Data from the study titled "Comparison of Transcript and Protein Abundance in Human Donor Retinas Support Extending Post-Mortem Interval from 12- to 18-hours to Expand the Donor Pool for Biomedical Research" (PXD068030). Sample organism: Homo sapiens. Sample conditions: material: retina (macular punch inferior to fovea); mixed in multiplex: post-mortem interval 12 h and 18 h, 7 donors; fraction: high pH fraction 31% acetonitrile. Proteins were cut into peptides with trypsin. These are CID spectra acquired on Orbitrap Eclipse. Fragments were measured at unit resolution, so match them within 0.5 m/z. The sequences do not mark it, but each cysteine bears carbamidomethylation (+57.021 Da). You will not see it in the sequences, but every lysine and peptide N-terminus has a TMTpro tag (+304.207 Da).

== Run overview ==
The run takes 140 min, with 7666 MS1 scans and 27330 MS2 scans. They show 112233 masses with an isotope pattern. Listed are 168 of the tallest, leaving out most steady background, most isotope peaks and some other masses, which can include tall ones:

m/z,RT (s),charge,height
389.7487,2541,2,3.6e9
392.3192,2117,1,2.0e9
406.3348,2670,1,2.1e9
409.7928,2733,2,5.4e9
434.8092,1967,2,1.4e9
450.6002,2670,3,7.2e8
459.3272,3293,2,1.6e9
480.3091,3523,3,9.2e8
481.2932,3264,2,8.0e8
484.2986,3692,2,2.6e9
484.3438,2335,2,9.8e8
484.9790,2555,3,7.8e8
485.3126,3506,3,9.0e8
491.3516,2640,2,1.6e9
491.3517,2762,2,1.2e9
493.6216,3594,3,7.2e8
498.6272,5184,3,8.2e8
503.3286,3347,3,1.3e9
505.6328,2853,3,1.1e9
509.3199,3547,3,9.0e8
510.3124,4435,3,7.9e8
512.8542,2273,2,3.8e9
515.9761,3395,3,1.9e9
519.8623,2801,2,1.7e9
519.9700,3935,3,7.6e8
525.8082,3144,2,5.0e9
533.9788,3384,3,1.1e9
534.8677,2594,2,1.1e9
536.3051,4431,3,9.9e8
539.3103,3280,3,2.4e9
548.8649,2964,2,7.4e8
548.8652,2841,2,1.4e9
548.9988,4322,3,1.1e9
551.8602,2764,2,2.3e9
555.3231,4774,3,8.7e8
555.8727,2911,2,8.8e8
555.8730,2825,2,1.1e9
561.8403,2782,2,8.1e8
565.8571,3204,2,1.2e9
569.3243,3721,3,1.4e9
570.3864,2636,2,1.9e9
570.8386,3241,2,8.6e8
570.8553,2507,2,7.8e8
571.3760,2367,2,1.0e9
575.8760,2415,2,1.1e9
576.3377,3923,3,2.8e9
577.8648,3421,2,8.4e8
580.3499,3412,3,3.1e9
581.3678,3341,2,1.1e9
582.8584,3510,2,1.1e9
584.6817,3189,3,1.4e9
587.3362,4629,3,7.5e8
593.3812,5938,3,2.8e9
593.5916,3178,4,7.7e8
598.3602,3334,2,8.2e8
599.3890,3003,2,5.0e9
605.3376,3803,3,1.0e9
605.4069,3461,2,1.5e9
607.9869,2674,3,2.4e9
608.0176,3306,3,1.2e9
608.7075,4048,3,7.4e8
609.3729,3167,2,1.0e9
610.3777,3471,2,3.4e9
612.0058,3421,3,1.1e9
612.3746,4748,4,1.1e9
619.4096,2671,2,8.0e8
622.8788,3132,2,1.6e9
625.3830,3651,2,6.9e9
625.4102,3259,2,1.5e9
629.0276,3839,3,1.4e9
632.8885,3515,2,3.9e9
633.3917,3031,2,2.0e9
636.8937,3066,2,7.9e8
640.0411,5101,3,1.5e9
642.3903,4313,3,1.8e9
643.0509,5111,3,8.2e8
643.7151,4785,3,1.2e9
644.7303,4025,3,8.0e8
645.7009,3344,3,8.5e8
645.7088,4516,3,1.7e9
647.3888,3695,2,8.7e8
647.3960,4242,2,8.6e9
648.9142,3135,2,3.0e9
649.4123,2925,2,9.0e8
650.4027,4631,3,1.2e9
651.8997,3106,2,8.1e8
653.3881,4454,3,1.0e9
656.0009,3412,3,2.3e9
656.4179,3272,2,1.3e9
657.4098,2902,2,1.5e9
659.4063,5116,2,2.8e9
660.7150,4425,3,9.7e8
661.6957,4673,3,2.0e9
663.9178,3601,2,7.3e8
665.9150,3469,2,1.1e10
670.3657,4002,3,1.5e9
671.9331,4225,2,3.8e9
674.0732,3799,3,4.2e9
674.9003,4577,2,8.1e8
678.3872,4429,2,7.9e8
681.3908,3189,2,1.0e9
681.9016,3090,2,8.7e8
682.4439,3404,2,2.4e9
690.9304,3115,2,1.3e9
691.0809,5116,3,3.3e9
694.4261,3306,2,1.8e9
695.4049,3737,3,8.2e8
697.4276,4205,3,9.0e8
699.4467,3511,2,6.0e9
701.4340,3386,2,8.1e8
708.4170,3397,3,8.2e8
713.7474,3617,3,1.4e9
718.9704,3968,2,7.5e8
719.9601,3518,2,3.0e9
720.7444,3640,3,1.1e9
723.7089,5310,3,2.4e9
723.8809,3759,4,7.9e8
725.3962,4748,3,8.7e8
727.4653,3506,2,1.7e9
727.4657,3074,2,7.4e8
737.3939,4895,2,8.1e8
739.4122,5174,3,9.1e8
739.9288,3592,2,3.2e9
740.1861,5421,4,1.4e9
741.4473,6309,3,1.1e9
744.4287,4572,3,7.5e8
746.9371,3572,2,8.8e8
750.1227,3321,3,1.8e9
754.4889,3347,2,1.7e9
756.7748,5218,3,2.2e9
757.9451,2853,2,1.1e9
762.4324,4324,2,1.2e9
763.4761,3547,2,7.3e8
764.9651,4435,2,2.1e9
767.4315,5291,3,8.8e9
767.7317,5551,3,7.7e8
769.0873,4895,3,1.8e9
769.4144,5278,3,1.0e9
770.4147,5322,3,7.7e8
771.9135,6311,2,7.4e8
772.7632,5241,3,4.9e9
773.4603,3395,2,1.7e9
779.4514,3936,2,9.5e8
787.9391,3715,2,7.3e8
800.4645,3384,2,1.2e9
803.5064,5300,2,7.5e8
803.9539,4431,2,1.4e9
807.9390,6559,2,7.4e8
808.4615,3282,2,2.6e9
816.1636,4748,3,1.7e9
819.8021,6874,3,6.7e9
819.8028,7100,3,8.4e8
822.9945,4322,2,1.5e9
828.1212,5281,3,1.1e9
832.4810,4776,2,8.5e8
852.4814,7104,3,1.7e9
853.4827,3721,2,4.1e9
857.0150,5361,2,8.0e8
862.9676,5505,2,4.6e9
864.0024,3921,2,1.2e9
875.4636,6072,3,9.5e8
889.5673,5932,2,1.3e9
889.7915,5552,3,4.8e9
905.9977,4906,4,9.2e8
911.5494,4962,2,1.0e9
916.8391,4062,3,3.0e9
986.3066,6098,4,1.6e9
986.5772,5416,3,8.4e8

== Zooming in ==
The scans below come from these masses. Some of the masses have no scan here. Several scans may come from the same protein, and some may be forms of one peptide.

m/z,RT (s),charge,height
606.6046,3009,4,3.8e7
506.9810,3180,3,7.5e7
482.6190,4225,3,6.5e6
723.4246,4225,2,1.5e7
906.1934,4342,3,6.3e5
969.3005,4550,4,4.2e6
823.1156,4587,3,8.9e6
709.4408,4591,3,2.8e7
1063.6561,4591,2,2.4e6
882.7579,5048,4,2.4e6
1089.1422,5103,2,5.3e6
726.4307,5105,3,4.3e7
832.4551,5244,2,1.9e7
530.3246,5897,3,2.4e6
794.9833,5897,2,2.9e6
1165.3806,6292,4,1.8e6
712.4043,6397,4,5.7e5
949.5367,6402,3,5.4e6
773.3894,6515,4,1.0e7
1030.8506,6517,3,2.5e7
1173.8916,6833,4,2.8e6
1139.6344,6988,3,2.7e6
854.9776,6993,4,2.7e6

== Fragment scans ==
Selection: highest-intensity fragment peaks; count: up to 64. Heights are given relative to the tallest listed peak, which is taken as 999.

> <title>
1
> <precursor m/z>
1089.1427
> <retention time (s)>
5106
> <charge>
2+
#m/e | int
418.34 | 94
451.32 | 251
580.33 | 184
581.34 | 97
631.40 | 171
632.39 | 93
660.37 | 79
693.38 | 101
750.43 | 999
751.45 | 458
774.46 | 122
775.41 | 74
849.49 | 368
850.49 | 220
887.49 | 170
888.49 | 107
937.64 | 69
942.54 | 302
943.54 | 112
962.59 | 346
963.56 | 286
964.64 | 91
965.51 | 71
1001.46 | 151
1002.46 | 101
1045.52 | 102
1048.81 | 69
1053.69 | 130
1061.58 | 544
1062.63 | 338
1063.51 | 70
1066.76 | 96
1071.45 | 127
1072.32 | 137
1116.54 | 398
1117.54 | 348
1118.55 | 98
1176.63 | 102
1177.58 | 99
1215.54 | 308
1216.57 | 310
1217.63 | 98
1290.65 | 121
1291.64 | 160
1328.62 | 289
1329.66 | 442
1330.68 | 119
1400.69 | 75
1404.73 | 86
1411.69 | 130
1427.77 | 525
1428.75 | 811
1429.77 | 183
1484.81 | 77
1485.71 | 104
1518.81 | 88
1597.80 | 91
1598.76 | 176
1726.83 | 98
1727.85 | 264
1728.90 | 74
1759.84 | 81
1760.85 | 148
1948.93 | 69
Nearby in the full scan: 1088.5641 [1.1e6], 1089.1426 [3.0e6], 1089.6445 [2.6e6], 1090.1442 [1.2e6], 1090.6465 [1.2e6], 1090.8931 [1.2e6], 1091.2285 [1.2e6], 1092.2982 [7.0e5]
Leading candidate: LNQNLNDVLVGLEK
Estimated confidence: 99%
From: Myc box-dependent-interacting protein 1 (BIN1, O00499)
What each peak is: 418.34 (b1) | 451.32 (y1) | 580.33 (y2) | 660.37 (b3) | 693.38 (y3) | 750.43 (y4) | 751.45 (y4+i) | 774.46 (b4) | 775.41 (b4+i) | 849.49 (y5) | 850.49 (y5+i) | 887.49 (b5) | 888.49 (b5+i) | 962.59 (y6) | 1001.46 (b6) | 1002.46 (b6+i) | 1061.58 (y7) | 1062.63 (y7+i) | 1116.54 (b7) | 1117.54 (b7+i) | 1176.63 (y8) | 1215.54 (b8) | 1290.65 (y9) | 1328.62 (b9) | 1427.77 (b10) | 1484.81 (b11) | 1597.80 (b12) | 1726.83 (b13) | 1759.84 (y13)

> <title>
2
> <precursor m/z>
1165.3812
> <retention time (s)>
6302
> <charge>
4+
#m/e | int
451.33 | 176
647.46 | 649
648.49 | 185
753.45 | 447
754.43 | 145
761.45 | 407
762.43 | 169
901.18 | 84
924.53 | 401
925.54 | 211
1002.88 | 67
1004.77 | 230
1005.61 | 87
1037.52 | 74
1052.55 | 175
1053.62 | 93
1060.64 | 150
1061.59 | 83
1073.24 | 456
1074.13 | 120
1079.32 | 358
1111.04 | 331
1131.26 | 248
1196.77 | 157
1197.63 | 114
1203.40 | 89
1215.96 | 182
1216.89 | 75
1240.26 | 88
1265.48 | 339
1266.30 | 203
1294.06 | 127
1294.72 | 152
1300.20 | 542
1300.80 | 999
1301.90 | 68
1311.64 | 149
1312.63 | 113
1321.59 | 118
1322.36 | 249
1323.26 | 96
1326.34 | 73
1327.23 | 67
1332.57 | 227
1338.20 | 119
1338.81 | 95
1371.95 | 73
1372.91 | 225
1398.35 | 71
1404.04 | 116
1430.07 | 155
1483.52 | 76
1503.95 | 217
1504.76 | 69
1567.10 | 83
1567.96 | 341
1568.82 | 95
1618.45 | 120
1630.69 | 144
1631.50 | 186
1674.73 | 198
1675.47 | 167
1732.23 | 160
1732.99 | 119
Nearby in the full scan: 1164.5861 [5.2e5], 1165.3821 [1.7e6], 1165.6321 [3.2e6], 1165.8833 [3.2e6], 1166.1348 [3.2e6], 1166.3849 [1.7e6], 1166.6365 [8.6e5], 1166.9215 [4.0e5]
Leading candidate: STFLPPLPTSVQNLAHPPEVVLTDFQTLDGSQYNPVK
Estimated confidence: 90%
From: Bifunctional coenzyme A synthase (COASY, Q13057)
What each peak is: 451.33 (y1) | 647.46 (y3) | 648.49 (y3+i) | 753.45 (b4) | 754.43 (b4+i) | 761.45 (y4) | 762.43 (y4+i) | 901.18 (y13^2) | 924.53 (y5) | 925.54 (y5+i) | 1004.77 (b16^2) | 1052.55 (y6) | 1053.62 (y6+i) | 1060.64 (b7) | 1061.59 (b7+i) | 1196.77 (y8) | 1197.63 (y8+i) | 1215.96 (b20^2) | 1265.48 (b21^2) | 1294.72 (y9-NH3) | 1311.64 (y9) | 1312.63 (y9+i) | 1321.59 (b22^2) | 1326.34 (y21^2) | 1430.07 (b24^2 or y23^2) | 1674.73 (b28^2) | 1732.23 (b29^2)

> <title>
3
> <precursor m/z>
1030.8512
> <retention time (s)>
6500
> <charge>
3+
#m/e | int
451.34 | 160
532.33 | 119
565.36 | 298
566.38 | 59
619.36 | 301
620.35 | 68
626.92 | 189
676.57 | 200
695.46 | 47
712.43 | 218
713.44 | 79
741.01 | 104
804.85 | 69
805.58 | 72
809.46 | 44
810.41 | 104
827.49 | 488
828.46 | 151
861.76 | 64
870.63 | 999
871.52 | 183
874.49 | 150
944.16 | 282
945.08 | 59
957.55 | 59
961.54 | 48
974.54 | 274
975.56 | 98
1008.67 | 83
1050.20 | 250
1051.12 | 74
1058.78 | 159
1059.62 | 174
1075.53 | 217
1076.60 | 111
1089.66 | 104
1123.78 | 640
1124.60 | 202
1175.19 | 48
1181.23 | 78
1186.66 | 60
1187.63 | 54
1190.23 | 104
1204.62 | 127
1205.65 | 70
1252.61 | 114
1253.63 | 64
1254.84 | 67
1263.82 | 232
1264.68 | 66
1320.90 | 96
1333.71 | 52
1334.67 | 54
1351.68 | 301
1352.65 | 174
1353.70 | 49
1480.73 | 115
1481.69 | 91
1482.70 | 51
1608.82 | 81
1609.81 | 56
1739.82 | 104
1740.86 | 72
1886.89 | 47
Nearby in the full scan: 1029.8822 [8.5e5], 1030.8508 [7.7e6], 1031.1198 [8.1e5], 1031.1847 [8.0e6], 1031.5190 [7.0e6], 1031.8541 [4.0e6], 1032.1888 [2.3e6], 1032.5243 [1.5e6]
Leading candidate: NLSPSASQYVEQMFETFDFNK
Estimated confidence: 99%
From: Guanylyl cyclase-activating protein 1 (GUCA1A, P43080)
What each peak is: 451.34 (y1) | 532.33 (b2) | 565.36 (y2) | 566.38 (y2+i) | 619.36 (b3) | 620.35 (b3+i) | 626.92 (b9^2) | 676.57 (b10^2 or y8^2) | 695.46 (y3-NH3) | 712.43 (y3) | 713.44 (y3+i) | 741.01 (b11^2) | 804.85 (b12^2) | 809.46 (y4-H2O) | 810.41 (y4-NH3) | 827.49 (y4) | 828.46 (y4+i) | 870.63 (y11^2 or b13^2) | 874.49 (b6) | 944.16 (b14^2) | 957.55 (y5-NH3) | 961.54 (b7) | 974.54 (y5) | 975.56 (y5+i) | 1008.67 (b15^2) | 1050.20 (b16-H2O^2) | 1075.53 (y6) | 1076.60 (y6+i) | 1089.66 (b8) | 1123.78 (b17-H2O^2) | 1181.23 (b18-H2O^2) | 1186.66 (y7-H2O) | 1190.23 (b18^2) | 1204.62 (y7) | 1205.65 (y7+i) | 1252.61 (b9) | 1253.63 (b9+i) | 1254.84 (b19-H2O^2) | 1263.82 (b19^2) | 1320.90 (b20^2) | 1351.68 (y8 or b10) | 1480.73 (b11) | 1481.69 (b11+i) | 1608.82 (b12) | 1609.81 (b12+i) | 1739.82 (y11 or b13) | 1886.89 (b14)

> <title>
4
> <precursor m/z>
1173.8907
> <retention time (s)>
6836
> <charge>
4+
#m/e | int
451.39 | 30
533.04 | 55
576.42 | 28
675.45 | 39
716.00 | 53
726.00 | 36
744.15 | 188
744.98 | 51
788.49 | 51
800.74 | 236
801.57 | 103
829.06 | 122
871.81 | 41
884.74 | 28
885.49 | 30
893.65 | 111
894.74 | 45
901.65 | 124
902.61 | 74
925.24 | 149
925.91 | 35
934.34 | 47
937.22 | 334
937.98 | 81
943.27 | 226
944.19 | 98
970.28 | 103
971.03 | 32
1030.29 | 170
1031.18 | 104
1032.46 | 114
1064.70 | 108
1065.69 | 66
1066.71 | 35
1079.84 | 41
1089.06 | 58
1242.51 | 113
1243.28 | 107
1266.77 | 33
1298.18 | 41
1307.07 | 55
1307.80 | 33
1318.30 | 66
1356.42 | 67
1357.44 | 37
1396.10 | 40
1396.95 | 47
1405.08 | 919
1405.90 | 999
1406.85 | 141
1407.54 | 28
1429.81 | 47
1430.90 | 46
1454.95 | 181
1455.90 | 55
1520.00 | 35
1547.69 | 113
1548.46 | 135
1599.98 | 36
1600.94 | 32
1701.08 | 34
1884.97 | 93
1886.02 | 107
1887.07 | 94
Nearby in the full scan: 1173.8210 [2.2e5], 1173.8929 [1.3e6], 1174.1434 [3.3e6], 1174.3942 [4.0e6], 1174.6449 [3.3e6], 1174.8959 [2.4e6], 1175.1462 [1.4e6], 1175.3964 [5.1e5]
Leading candidate: LASVLLYSDYGIGEVPVEPLDVPLPSTIRPASPVAGS(ph)PK
Estimated confidence: 60%
Alternatives: LASVLLYSDYGIGEVPVEPLDVPLPSTIRPAS(ph)PVAGSPK, 25%
From: Bifunctional coenzyme A synthase (COASY, Q13057)
What each peak is for the first candidate: 451.39 (y1) | 576.42 (b3) | 675.45 (b4) | 744.15 (b11^2) | 788.49 (b5) | 800.74 (b12^2) | 893.65 (b14^2) | 901.65 (b6) | 902.61 (b6+i) | 925.24 (y15^2) | 937.22 (y24^3) | 943.27 (b15^2) | 970.28 (y25^3) | 1030.29 (y17^2) | 1064.70 (b7) | 1065.69 (b7+i) | 1079.84 (y18^2) | 1242.51 (y21^2) | 1266.77 (b9) | 1405.08 (y24^2) | 1429.81 (b10) | 1430.90 (b10+i) | 1547.69 (y27^2) | 1599.98 (b12) | 1600.94 (b12+i) | 1884.97 (b15) | 1886.02 (b15+i)

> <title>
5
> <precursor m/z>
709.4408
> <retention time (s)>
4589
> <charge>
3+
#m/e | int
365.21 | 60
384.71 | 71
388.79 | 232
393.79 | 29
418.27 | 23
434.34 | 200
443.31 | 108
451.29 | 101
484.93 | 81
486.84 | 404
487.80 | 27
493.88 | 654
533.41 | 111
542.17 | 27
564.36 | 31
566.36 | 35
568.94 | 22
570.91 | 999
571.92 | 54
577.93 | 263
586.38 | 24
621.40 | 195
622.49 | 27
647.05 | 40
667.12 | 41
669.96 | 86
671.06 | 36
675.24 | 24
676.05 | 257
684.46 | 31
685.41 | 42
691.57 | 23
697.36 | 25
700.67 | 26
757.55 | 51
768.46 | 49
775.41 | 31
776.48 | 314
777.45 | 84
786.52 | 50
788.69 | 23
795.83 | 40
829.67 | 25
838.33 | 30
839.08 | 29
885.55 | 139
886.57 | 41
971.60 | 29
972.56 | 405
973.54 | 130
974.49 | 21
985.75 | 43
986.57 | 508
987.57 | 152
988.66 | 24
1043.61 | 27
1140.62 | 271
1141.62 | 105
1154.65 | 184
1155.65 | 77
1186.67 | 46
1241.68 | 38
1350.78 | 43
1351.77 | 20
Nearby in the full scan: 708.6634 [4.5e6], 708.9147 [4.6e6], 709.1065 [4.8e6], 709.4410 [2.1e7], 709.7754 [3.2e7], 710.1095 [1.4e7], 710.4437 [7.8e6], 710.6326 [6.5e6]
Leading candidate: LPAVTVTPAPVPDIK
Estimated confidence: 99%
From: Sodium/potassium/calcium exchanger 1 (SLC24A1, O60721)
What each peak is: 388.79 (y4^2) | 418.27 (b1) | 434.34 (y1-NH3 or b6-H2O^2) | 443.31 (b6^2) | 451.29 (y1) | 484.93 (b7-H2O^2) | 486.84 (y6^2) | 493.88 (b7^2) | 533.41 (b8-H2O^2) | 564.36 (y2) | 570.91 (y8^2) | 577.93 (b9^2) | 586.38 (b3) | 621.40 (y9^2) | 676.05 (b11^2) | 685.41 (b4) | 768.46 (b5-H2O) | 776.48 (y4) | 777.45 (y4+i) | 786.52 (b5) | 885.55 (b6) | 886.57 (b6+i) | 972.56 (y6) | 973.54 (y6+i) | 986.57 (b7) | 987.57 (b7+i) | 1043.61 (y7) | 1140.62 (y8) | 1141.62 (y8+i) | 1154.65 (b9) | 1155.65 (b9+i) | 1241.68 (y9) | 1350.78 (b11) | 1351.77 (b11+i)

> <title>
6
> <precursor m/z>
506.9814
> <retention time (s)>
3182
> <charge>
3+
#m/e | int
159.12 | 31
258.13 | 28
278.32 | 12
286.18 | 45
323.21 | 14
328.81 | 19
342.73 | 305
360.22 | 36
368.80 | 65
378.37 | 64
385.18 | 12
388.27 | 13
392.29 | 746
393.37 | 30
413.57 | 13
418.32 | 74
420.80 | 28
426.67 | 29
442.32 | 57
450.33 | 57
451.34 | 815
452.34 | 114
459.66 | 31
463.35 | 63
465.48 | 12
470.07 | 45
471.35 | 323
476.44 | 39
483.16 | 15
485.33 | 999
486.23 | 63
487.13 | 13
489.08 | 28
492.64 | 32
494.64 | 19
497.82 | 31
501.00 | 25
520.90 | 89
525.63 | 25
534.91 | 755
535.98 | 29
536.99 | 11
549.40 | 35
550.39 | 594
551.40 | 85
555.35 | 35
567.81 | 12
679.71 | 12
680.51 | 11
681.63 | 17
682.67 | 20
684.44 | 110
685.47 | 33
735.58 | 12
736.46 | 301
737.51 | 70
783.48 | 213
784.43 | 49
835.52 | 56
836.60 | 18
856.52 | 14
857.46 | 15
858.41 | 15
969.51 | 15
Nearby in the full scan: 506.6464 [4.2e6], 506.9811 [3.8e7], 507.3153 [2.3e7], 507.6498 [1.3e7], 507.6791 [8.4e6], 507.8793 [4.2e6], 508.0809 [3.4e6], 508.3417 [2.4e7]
Leading candidate: HIEVWVK
Estimated confidence: 99%
From: Sodium/potassium/calcium exchanger 1 (SLC24A1, O60721)
What each peak is: 159.12 (imm(W)) | 342.73 (b3^2) | 368.80 (y3^2) | 392.29 (b4^2) | 418.32 (y4^2) | 442.32 (b1) | 451.34 (y1) | 452.34 (y1+i) | 485.33 (b5^2) | 534.91 (b6^2) | 550.39 (y2) | 551.40 (y2+i) | 555.35 (b2) | 684.44 (b3) | 685.47 (b3+i) | 736.46 (y3) | 737.51 (y3+i) | 783.48 (b4) | 784.43 (b4+i) | 835.52 (y4) | 836.60 (y4+i) | 969.51 (b5)

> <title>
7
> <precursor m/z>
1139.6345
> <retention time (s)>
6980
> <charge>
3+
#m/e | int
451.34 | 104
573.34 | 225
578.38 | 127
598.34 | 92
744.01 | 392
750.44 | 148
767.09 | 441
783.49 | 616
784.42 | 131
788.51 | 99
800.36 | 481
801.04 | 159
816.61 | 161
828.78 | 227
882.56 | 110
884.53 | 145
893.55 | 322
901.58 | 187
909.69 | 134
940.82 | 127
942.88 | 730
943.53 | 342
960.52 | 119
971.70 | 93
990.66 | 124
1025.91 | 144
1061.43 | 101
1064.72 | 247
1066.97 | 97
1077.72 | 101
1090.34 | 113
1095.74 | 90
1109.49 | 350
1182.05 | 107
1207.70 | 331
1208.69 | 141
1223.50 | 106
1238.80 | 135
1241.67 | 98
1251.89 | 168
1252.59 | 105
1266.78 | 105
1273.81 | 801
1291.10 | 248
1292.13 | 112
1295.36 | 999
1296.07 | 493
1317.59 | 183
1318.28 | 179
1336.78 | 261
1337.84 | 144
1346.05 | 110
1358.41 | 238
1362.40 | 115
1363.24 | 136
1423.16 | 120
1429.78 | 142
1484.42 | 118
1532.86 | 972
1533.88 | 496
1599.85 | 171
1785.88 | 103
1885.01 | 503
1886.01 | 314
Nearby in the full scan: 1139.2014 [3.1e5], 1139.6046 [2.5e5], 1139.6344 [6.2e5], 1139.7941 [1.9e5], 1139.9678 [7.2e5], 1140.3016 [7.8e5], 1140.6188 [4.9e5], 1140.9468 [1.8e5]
Leading candidate: LASVLLYSDYGIGEVPVEPLDVPLPSTIR
Estimated confidence: 90%
From: Bifunctional coenzyme A synthase (COASY, Q13057)
What each peak is: 451.34 (b6^2) | 573.34 (y5) | 744.01 (b11^2) | 767.09 (y14^2) | 783.49 (y7) | 784.42 (y7+i) | 788.51 (b5) | 816.61 (y15^2) | 882.56 (y8) | 884.53 (b14-H2O^2 or b6-NH3) | 893.55 (b14^2) | 901.58 (b6) | 909.69 (y17^2) | 942.88 (b15^2) | 1064.72 (b7) | 1207.70 (y11) | 1208.69 (y11+i) | 1266.78 (b9) | 1317.59 (b22^2) | 1336.78 (y12) | 1337.84 (y12+i) | 1423.16 (b24^2) | 1429.78 (b10) | 1532.86 (y14) | 1533.88 (y14+i) | 1599.85 (b12) | 1785.88 (b14) | 1885.01 (b15) | 1886.01 (b15+i)

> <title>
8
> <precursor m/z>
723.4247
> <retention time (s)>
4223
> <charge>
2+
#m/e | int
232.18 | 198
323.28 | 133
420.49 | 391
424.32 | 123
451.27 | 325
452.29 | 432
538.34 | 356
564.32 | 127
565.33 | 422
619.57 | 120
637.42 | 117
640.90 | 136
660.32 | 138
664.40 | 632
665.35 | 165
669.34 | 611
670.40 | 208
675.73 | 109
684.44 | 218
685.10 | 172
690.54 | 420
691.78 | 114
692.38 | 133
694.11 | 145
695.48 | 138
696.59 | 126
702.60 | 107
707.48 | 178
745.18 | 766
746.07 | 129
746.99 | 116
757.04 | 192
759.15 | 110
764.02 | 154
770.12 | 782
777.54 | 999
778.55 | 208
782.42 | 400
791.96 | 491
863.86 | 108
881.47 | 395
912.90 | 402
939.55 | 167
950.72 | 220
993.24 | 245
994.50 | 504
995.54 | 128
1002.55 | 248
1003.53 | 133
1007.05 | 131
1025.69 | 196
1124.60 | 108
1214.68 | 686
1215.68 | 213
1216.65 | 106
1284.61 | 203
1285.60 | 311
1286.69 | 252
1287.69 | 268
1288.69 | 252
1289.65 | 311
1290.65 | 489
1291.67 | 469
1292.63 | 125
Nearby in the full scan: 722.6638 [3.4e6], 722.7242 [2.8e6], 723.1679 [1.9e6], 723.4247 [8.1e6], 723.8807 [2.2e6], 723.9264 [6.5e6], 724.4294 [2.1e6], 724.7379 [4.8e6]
Leading candidate: FLVLPQPDGR
Estimated confidence: 99%
From: Fascin-2 (FSCN2, O14926)
What each peak is: 232.18 (y2) | 424.32 (a1) | 452.29 (b1) | 565.33 (b2) | 664.40 (b3) | 665.35 (b3+i) | 669.34 (y6) | 670.40 (y6+i) | 777.54 (b4) | 778.55 (b4+i) | 782.42 (y7) | 881.47 (y8) | 994.50 (y9) | 995.54 (y9+i) | 1002.55 (b6) | 1003.53 (b6+i) | 1214.68 (b8) | 1215.68 (b8+i)

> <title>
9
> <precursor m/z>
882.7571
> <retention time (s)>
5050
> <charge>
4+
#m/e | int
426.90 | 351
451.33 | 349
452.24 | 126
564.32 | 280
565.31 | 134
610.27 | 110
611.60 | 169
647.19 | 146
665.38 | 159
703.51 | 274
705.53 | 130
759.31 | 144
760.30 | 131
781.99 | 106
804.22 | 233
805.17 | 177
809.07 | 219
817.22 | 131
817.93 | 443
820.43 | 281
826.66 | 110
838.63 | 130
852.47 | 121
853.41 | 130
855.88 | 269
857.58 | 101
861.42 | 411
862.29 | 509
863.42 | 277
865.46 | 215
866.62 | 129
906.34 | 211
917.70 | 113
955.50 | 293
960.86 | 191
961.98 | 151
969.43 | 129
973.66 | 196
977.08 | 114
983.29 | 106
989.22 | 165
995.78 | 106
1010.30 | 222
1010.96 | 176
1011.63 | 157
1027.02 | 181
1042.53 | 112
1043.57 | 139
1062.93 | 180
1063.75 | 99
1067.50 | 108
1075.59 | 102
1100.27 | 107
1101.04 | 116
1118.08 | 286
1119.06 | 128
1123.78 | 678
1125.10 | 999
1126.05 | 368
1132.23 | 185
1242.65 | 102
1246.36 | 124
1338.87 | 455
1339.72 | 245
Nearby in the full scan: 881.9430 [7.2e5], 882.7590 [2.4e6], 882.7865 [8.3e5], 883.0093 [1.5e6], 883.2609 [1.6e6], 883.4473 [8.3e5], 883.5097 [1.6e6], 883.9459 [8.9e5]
Leading candidate: KN(deam)GQLAAISDFVGKDEEFTLK
Estimated confidence: 80%
From: Fascin-2 (FSCN2, O14926), if the peptide is right
What each peak is: 426.90 (b2^2) | 451.33 (y1) | 452.24 (y1+i) | 564.32 (y2) | 565.31 (y2+i) | 611.60 (b6^2) | 647.19 (b7^2) | 665.38 (y3) | 703.51 (b8^2) | 852.47 (b2) | 1246.36 (y17^2) | 1338.87 (y19^2)

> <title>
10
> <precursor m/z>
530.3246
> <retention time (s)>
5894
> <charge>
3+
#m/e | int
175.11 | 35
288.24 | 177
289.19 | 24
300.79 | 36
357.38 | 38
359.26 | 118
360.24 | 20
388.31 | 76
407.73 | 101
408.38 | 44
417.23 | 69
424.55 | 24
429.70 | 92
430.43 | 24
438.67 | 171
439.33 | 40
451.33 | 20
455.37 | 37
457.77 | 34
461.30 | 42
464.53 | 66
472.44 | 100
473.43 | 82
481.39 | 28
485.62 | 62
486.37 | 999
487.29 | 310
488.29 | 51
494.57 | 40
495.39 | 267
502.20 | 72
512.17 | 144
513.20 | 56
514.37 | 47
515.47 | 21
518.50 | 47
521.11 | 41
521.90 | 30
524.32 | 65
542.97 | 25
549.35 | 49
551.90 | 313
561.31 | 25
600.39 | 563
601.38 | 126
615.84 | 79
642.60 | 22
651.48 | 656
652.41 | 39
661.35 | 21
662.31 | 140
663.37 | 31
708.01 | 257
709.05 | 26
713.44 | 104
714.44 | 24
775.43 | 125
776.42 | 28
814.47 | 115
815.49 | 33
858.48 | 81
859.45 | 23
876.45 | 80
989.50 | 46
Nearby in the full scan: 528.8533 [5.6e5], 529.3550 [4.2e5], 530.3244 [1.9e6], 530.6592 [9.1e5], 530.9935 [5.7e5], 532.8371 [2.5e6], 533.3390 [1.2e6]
Leading candidate: DELLTIIQAIR
Estimated confidence: 99%
From: Guanylyl cyclase-activating protein 1 (GUCA1A, P43080)
What each peak is: 175.11 (y1) | 288.24 (y2) | 300.79 (y5^2) | 357.38 (y6^2) | 359.26 (y3) | 360.24 (y3+i) | 407.73 (y7^2) | 429.70 (b5-H2O^2) | 438.67 (b5^2) | 464.53 (y8^2) | 486.37 (b6-H2O^2) | 487.29 (y4) | 488.29 (y4+i) | 495.39 (b6^2) | 549.35 (b2) | 551.90 (b7^2) | 600.39 (y5) | 601.38 (y5+i) | 615.84 (b8^2) | 651.48 (b9^2) | 662.31 (b3) | 663.37 (b3+i) | 708.01 (b10^2) | 713.44 (y6) | 714.44 (y6+i) | 775.43 (b4) | 776.42 (b4+i) | 814.47 (y7) | 815.49 (y7+i) | 858.48 (b5-H2O) | 859.45 (b5-H2O+i) | 876.45 (b5) | 989.50 (b6)

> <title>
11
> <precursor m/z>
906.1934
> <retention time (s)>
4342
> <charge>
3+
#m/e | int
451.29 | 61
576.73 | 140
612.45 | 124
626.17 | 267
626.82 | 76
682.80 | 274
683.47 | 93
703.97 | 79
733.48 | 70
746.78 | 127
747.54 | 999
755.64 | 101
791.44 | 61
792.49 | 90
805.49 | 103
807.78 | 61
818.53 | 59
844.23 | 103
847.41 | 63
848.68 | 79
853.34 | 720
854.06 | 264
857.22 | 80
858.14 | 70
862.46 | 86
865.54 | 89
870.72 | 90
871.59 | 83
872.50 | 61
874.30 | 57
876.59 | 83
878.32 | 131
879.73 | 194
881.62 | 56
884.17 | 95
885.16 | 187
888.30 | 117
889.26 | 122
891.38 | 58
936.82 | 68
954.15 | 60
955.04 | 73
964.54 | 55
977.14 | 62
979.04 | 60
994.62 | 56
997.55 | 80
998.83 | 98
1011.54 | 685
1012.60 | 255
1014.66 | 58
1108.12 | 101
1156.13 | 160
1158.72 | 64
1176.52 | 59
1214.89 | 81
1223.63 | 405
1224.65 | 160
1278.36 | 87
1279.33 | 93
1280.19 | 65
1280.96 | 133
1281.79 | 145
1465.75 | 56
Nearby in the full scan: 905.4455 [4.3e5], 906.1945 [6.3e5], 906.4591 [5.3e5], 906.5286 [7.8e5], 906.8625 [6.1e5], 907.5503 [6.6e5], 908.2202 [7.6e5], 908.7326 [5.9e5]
Leading candidate: KQTWVLEPDPGQGTAVLLR
Estimated confidence: 95%
From: Fascin-2 (FSCN2, O14926)
What each peak is: 576.73 (b4^2) | 612.45 (y12^2) | 733.48 (y14^2) | 747.54 (b7^2) | 848.68 (b2-NH3) | 853.34 (b9^2) | 865.54 (b2) | 1011.54 (y10) | 1012.60 (y10+i) | 1158.72 (b16^2) | 1223.63 (y12) | 1224.65 (y12+i) | 1465.75 (y14)

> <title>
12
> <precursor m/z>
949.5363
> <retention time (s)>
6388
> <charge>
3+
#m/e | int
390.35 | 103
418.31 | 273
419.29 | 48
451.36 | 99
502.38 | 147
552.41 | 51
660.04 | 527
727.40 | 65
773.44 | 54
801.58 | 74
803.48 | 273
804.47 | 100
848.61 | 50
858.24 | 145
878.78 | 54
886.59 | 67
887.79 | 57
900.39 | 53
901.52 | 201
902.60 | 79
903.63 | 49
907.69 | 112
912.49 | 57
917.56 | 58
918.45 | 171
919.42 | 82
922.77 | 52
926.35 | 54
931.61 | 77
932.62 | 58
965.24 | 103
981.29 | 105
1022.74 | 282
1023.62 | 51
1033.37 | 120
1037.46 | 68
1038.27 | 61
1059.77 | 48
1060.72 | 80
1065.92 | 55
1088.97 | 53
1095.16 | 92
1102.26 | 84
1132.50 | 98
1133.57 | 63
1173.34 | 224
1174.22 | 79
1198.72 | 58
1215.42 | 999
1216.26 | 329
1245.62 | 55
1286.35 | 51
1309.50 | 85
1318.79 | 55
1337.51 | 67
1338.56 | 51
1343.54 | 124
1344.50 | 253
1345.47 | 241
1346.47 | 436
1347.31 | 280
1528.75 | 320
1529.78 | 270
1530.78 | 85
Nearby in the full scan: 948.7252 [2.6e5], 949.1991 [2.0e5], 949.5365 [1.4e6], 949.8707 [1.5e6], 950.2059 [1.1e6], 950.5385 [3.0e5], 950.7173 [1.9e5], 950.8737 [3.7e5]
Leading candidate: IPEELKPWLVDDWDLITR
Estimated confidence: 99%
From: Mortality factor 4-like protein 1 (MORF4L1, Q9UBU8)
What each peak is: 390.35 (a1) | 418.31 (b1) | 419.29 (b1+i) | 502.38 (y4) | 660.04 (b6^2) | 773.44 (b4) | 801.58 (b8^2) | 803.48 (y6) | 804.47 (y6+i) | 858.24 (b9^2) | 886.59 (b5) | 900.39 (y7-H2O) | 901.52 (y7-NH3) | 902.60 (y7-NH3+i) | 907.69 (b10^2) | 918.45 (y7) | 919.42 (y7+i) | 965.24 (b11^2) | 981.29 (y13^2) | 1022.74 (b12^2) | 1033.37 (y8) | 1037.46 (y14^2) | 1102.26 (y15^2) | 1132.50 (y9) | 1133.57 (y9+i) | 1173.34 (b14^2) | 1215.42 (y17^2) | 1245.62 (y10) | 1286.35 (b16^2) | 1318.79 (b6) | 1528.75 (y12) | 1529.78 (y12+i)

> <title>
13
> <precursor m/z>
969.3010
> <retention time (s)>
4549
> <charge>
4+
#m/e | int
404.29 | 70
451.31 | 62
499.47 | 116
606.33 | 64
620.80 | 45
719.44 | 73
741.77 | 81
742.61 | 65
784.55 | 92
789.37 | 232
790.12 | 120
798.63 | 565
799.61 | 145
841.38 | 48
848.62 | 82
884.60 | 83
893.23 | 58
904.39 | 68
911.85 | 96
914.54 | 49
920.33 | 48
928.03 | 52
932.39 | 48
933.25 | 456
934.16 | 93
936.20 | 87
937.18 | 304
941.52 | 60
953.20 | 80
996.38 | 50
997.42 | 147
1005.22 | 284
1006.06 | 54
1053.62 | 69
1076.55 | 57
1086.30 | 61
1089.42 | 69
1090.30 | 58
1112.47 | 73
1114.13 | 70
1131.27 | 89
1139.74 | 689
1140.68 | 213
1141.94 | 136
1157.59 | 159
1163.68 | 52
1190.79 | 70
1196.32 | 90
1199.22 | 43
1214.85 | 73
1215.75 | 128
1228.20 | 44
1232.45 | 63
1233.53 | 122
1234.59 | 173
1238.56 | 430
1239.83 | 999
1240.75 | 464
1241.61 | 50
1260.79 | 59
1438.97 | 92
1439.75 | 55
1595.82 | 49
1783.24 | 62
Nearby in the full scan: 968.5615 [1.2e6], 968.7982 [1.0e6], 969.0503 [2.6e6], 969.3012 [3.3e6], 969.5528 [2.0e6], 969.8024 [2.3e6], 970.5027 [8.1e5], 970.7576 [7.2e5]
Leading candidate: VMALEDLSKPGDGAIAVDELQDNKK at M+1
Estimated confidence: 99%
From: Sodium/potassium/calcium exchanger 1 (SLC24A1, O60721)
What each peak is: 404.29 (b1) | 451.31 (y1) | 499.47 (y3^2) | 606.33 (b3) | 620.80 (y5^2) | 719.44 (b4) | 798.63 (b9^2) | 848.62 (b5) | 884.60 (y10^2) | 904.39 (y17^3) | 933.25 (b12^2) | 997.42 (b14^2 or y3) | 1005.22 (y13^2) | 1076.55 (b7) | 1089.42 (b16^2) | 1139.74 (y16^2) | 1141.94 (b24^3) | 1157.59 (y24^3) | 1163.68 (b8) | 1196.32 (b18^2) | 1260.79 (b19^2) | 1438.97 (b22^2) | 1595.82 (b9)

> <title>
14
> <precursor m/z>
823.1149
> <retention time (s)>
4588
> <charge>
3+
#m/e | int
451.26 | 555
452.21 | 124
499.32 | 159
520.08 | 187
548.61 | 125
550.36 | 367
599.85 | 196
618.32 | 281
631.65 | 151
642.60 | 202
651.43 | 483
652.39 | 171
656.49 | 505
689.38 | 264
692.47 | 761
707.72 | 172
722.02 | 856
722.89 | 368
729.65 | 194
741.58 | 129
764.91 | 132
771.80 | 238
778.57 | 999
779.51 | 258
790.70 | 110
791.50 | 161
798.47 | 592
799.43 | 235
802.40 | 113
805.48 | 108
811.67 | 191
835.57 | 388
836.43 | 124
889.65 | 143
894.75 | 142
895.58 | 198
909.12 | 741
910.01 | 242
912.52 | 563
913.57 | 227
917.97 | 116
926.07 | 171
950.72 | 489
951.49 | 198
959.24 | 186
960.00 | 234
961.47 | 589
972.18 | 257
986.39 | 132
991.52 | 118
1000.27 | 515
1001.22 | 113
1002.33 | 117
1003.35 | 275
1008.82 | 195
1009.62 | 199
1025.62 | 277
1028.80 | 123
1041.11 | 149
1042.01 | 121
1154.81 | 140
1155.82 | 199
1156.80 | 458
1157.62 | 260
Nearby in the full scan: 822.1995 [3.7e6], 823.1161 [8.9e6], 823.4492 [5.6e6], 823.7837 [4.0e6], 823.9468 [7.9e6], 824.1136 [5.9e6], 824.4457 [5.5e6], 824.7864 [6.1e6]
Leading candidate: LAEAHPDCLMLNFTVK
Estimated confidence: 99%
From: Negative elongation factor C/D (NELFCD, Q8IXH7)
What each peak is: 451.26 (y1) | 452.21 (y1+i) | 550.36 (y2) | 599.85 (b8^2) | 618.32 (b3) | 651.43 (y3) | 652.39 (y3+i) | 656.49 (b9^2) | 689.38 (b4) | 722.02 (b10^2) | 778.57 (b11^2) | 798.47 (y4) | 799.43 (y4+i) | 835.57 (b12^2) | 909.12 (b13^2) | 912.52 (y5) | 913.57 (y5+i) | 1025.62 (y6) | 1156.80 (y7) | 1157.62 (y7+i)

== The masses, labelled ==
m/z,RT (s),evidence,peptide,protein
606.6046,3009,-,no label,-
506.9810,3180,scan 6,HIEVWVK,SLC24A1
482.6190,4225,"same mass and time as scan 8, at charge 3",FLVLPQPDGR,FSCN2
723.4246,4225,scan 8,FLVLPQPDGR,FSCN2
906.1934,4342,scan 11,KQTWVLEPDPGQGTAVLLR,FSCN2
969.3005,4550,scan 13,VMALEDLSKPGDGAIAVDELQDNKK at M+1,SLC24A1
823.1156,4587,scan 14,LAEAHPDCLMLNFTVK,NELFCD
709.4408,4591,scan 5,LPAVTVTPAPVPDIK,SLC24A1
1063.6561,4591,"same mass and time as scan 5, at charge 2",LPAVTVTPAPVPDIK,SLC24A1
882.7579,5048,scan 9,KN(deam)GQLAAISDFVGKDEEFTLK (uncertain),"FSCN2, if the peptide is right"
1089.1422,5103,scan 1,LNQNLNDVLVGLEK,BIN1
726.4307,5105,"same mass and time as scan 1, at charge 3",LNQNLNDVLVGLEK,BIN1
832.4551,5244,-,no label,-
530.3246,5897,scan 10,DELLTIIQAIR,GUCA1A
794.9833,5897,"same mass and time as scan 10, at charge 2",DELLTIIQAIR,GUCA1A
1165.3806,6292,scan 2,STFLPPLPTSVQNLAHPPEVVLTDFQTLDGSQYNPVK,COASY
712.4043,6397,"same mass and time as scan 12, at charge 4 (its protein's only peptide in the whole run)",IPEELKPWLVDDWDLITR,MORF4L1 (rests on one peptide)
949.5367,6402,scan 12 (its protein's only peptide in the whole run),IPEELKPWLVDDWDLITR,MORF4L1 (rests on one peptide)
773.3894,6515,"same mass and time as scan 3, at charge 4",NLSPSASQYVEQMFETFDFNK,GUCA1A
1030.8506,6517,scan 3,NLSPSASQYVEQMFETFDFNK,GUCA1A
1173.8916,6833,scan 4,LASVLLYSDYGIGEVPVEPLDVPLPSTIRPASPVAGS(ph)PK (site uncertain),COASY
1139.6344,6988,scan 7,LASVLLYSDYGIGEVPVEPLDVPLPSTIR,COASY
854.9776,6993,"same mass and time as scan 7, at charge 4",LASVLLYSDYGIGEVPVEPLDVPLPSTIR,COASY

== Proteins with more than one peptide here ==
- Scans 2, 4 and 7: 3 peptides of Bifunctional coenzyme A synthase (COASY, Q13057). These scans cover residues 94-130 and 147-185 of its 564 residues.
- Scans 3 and 10: 2 peptides of Guanylyl cyclase-activating protein 1 (GUCA1A, P43080). These scans cover residues 47-67 and 110-120 of its 201 residues.
- Scans 5, 6 and 13: 3 peptides of Sodium/potassium/calcium exchanger 1 (SLC24A1, O60721). These scans cover residues 605-611, 622-646 and 720-734 of its 1099 residues.
- Scans 8 and 11: 2 peptides of Fascin-2 (FSCN2, O14926). These scans cover residues 43-61 and 90-99 of its 492 residues. Scan 9 may belong here too.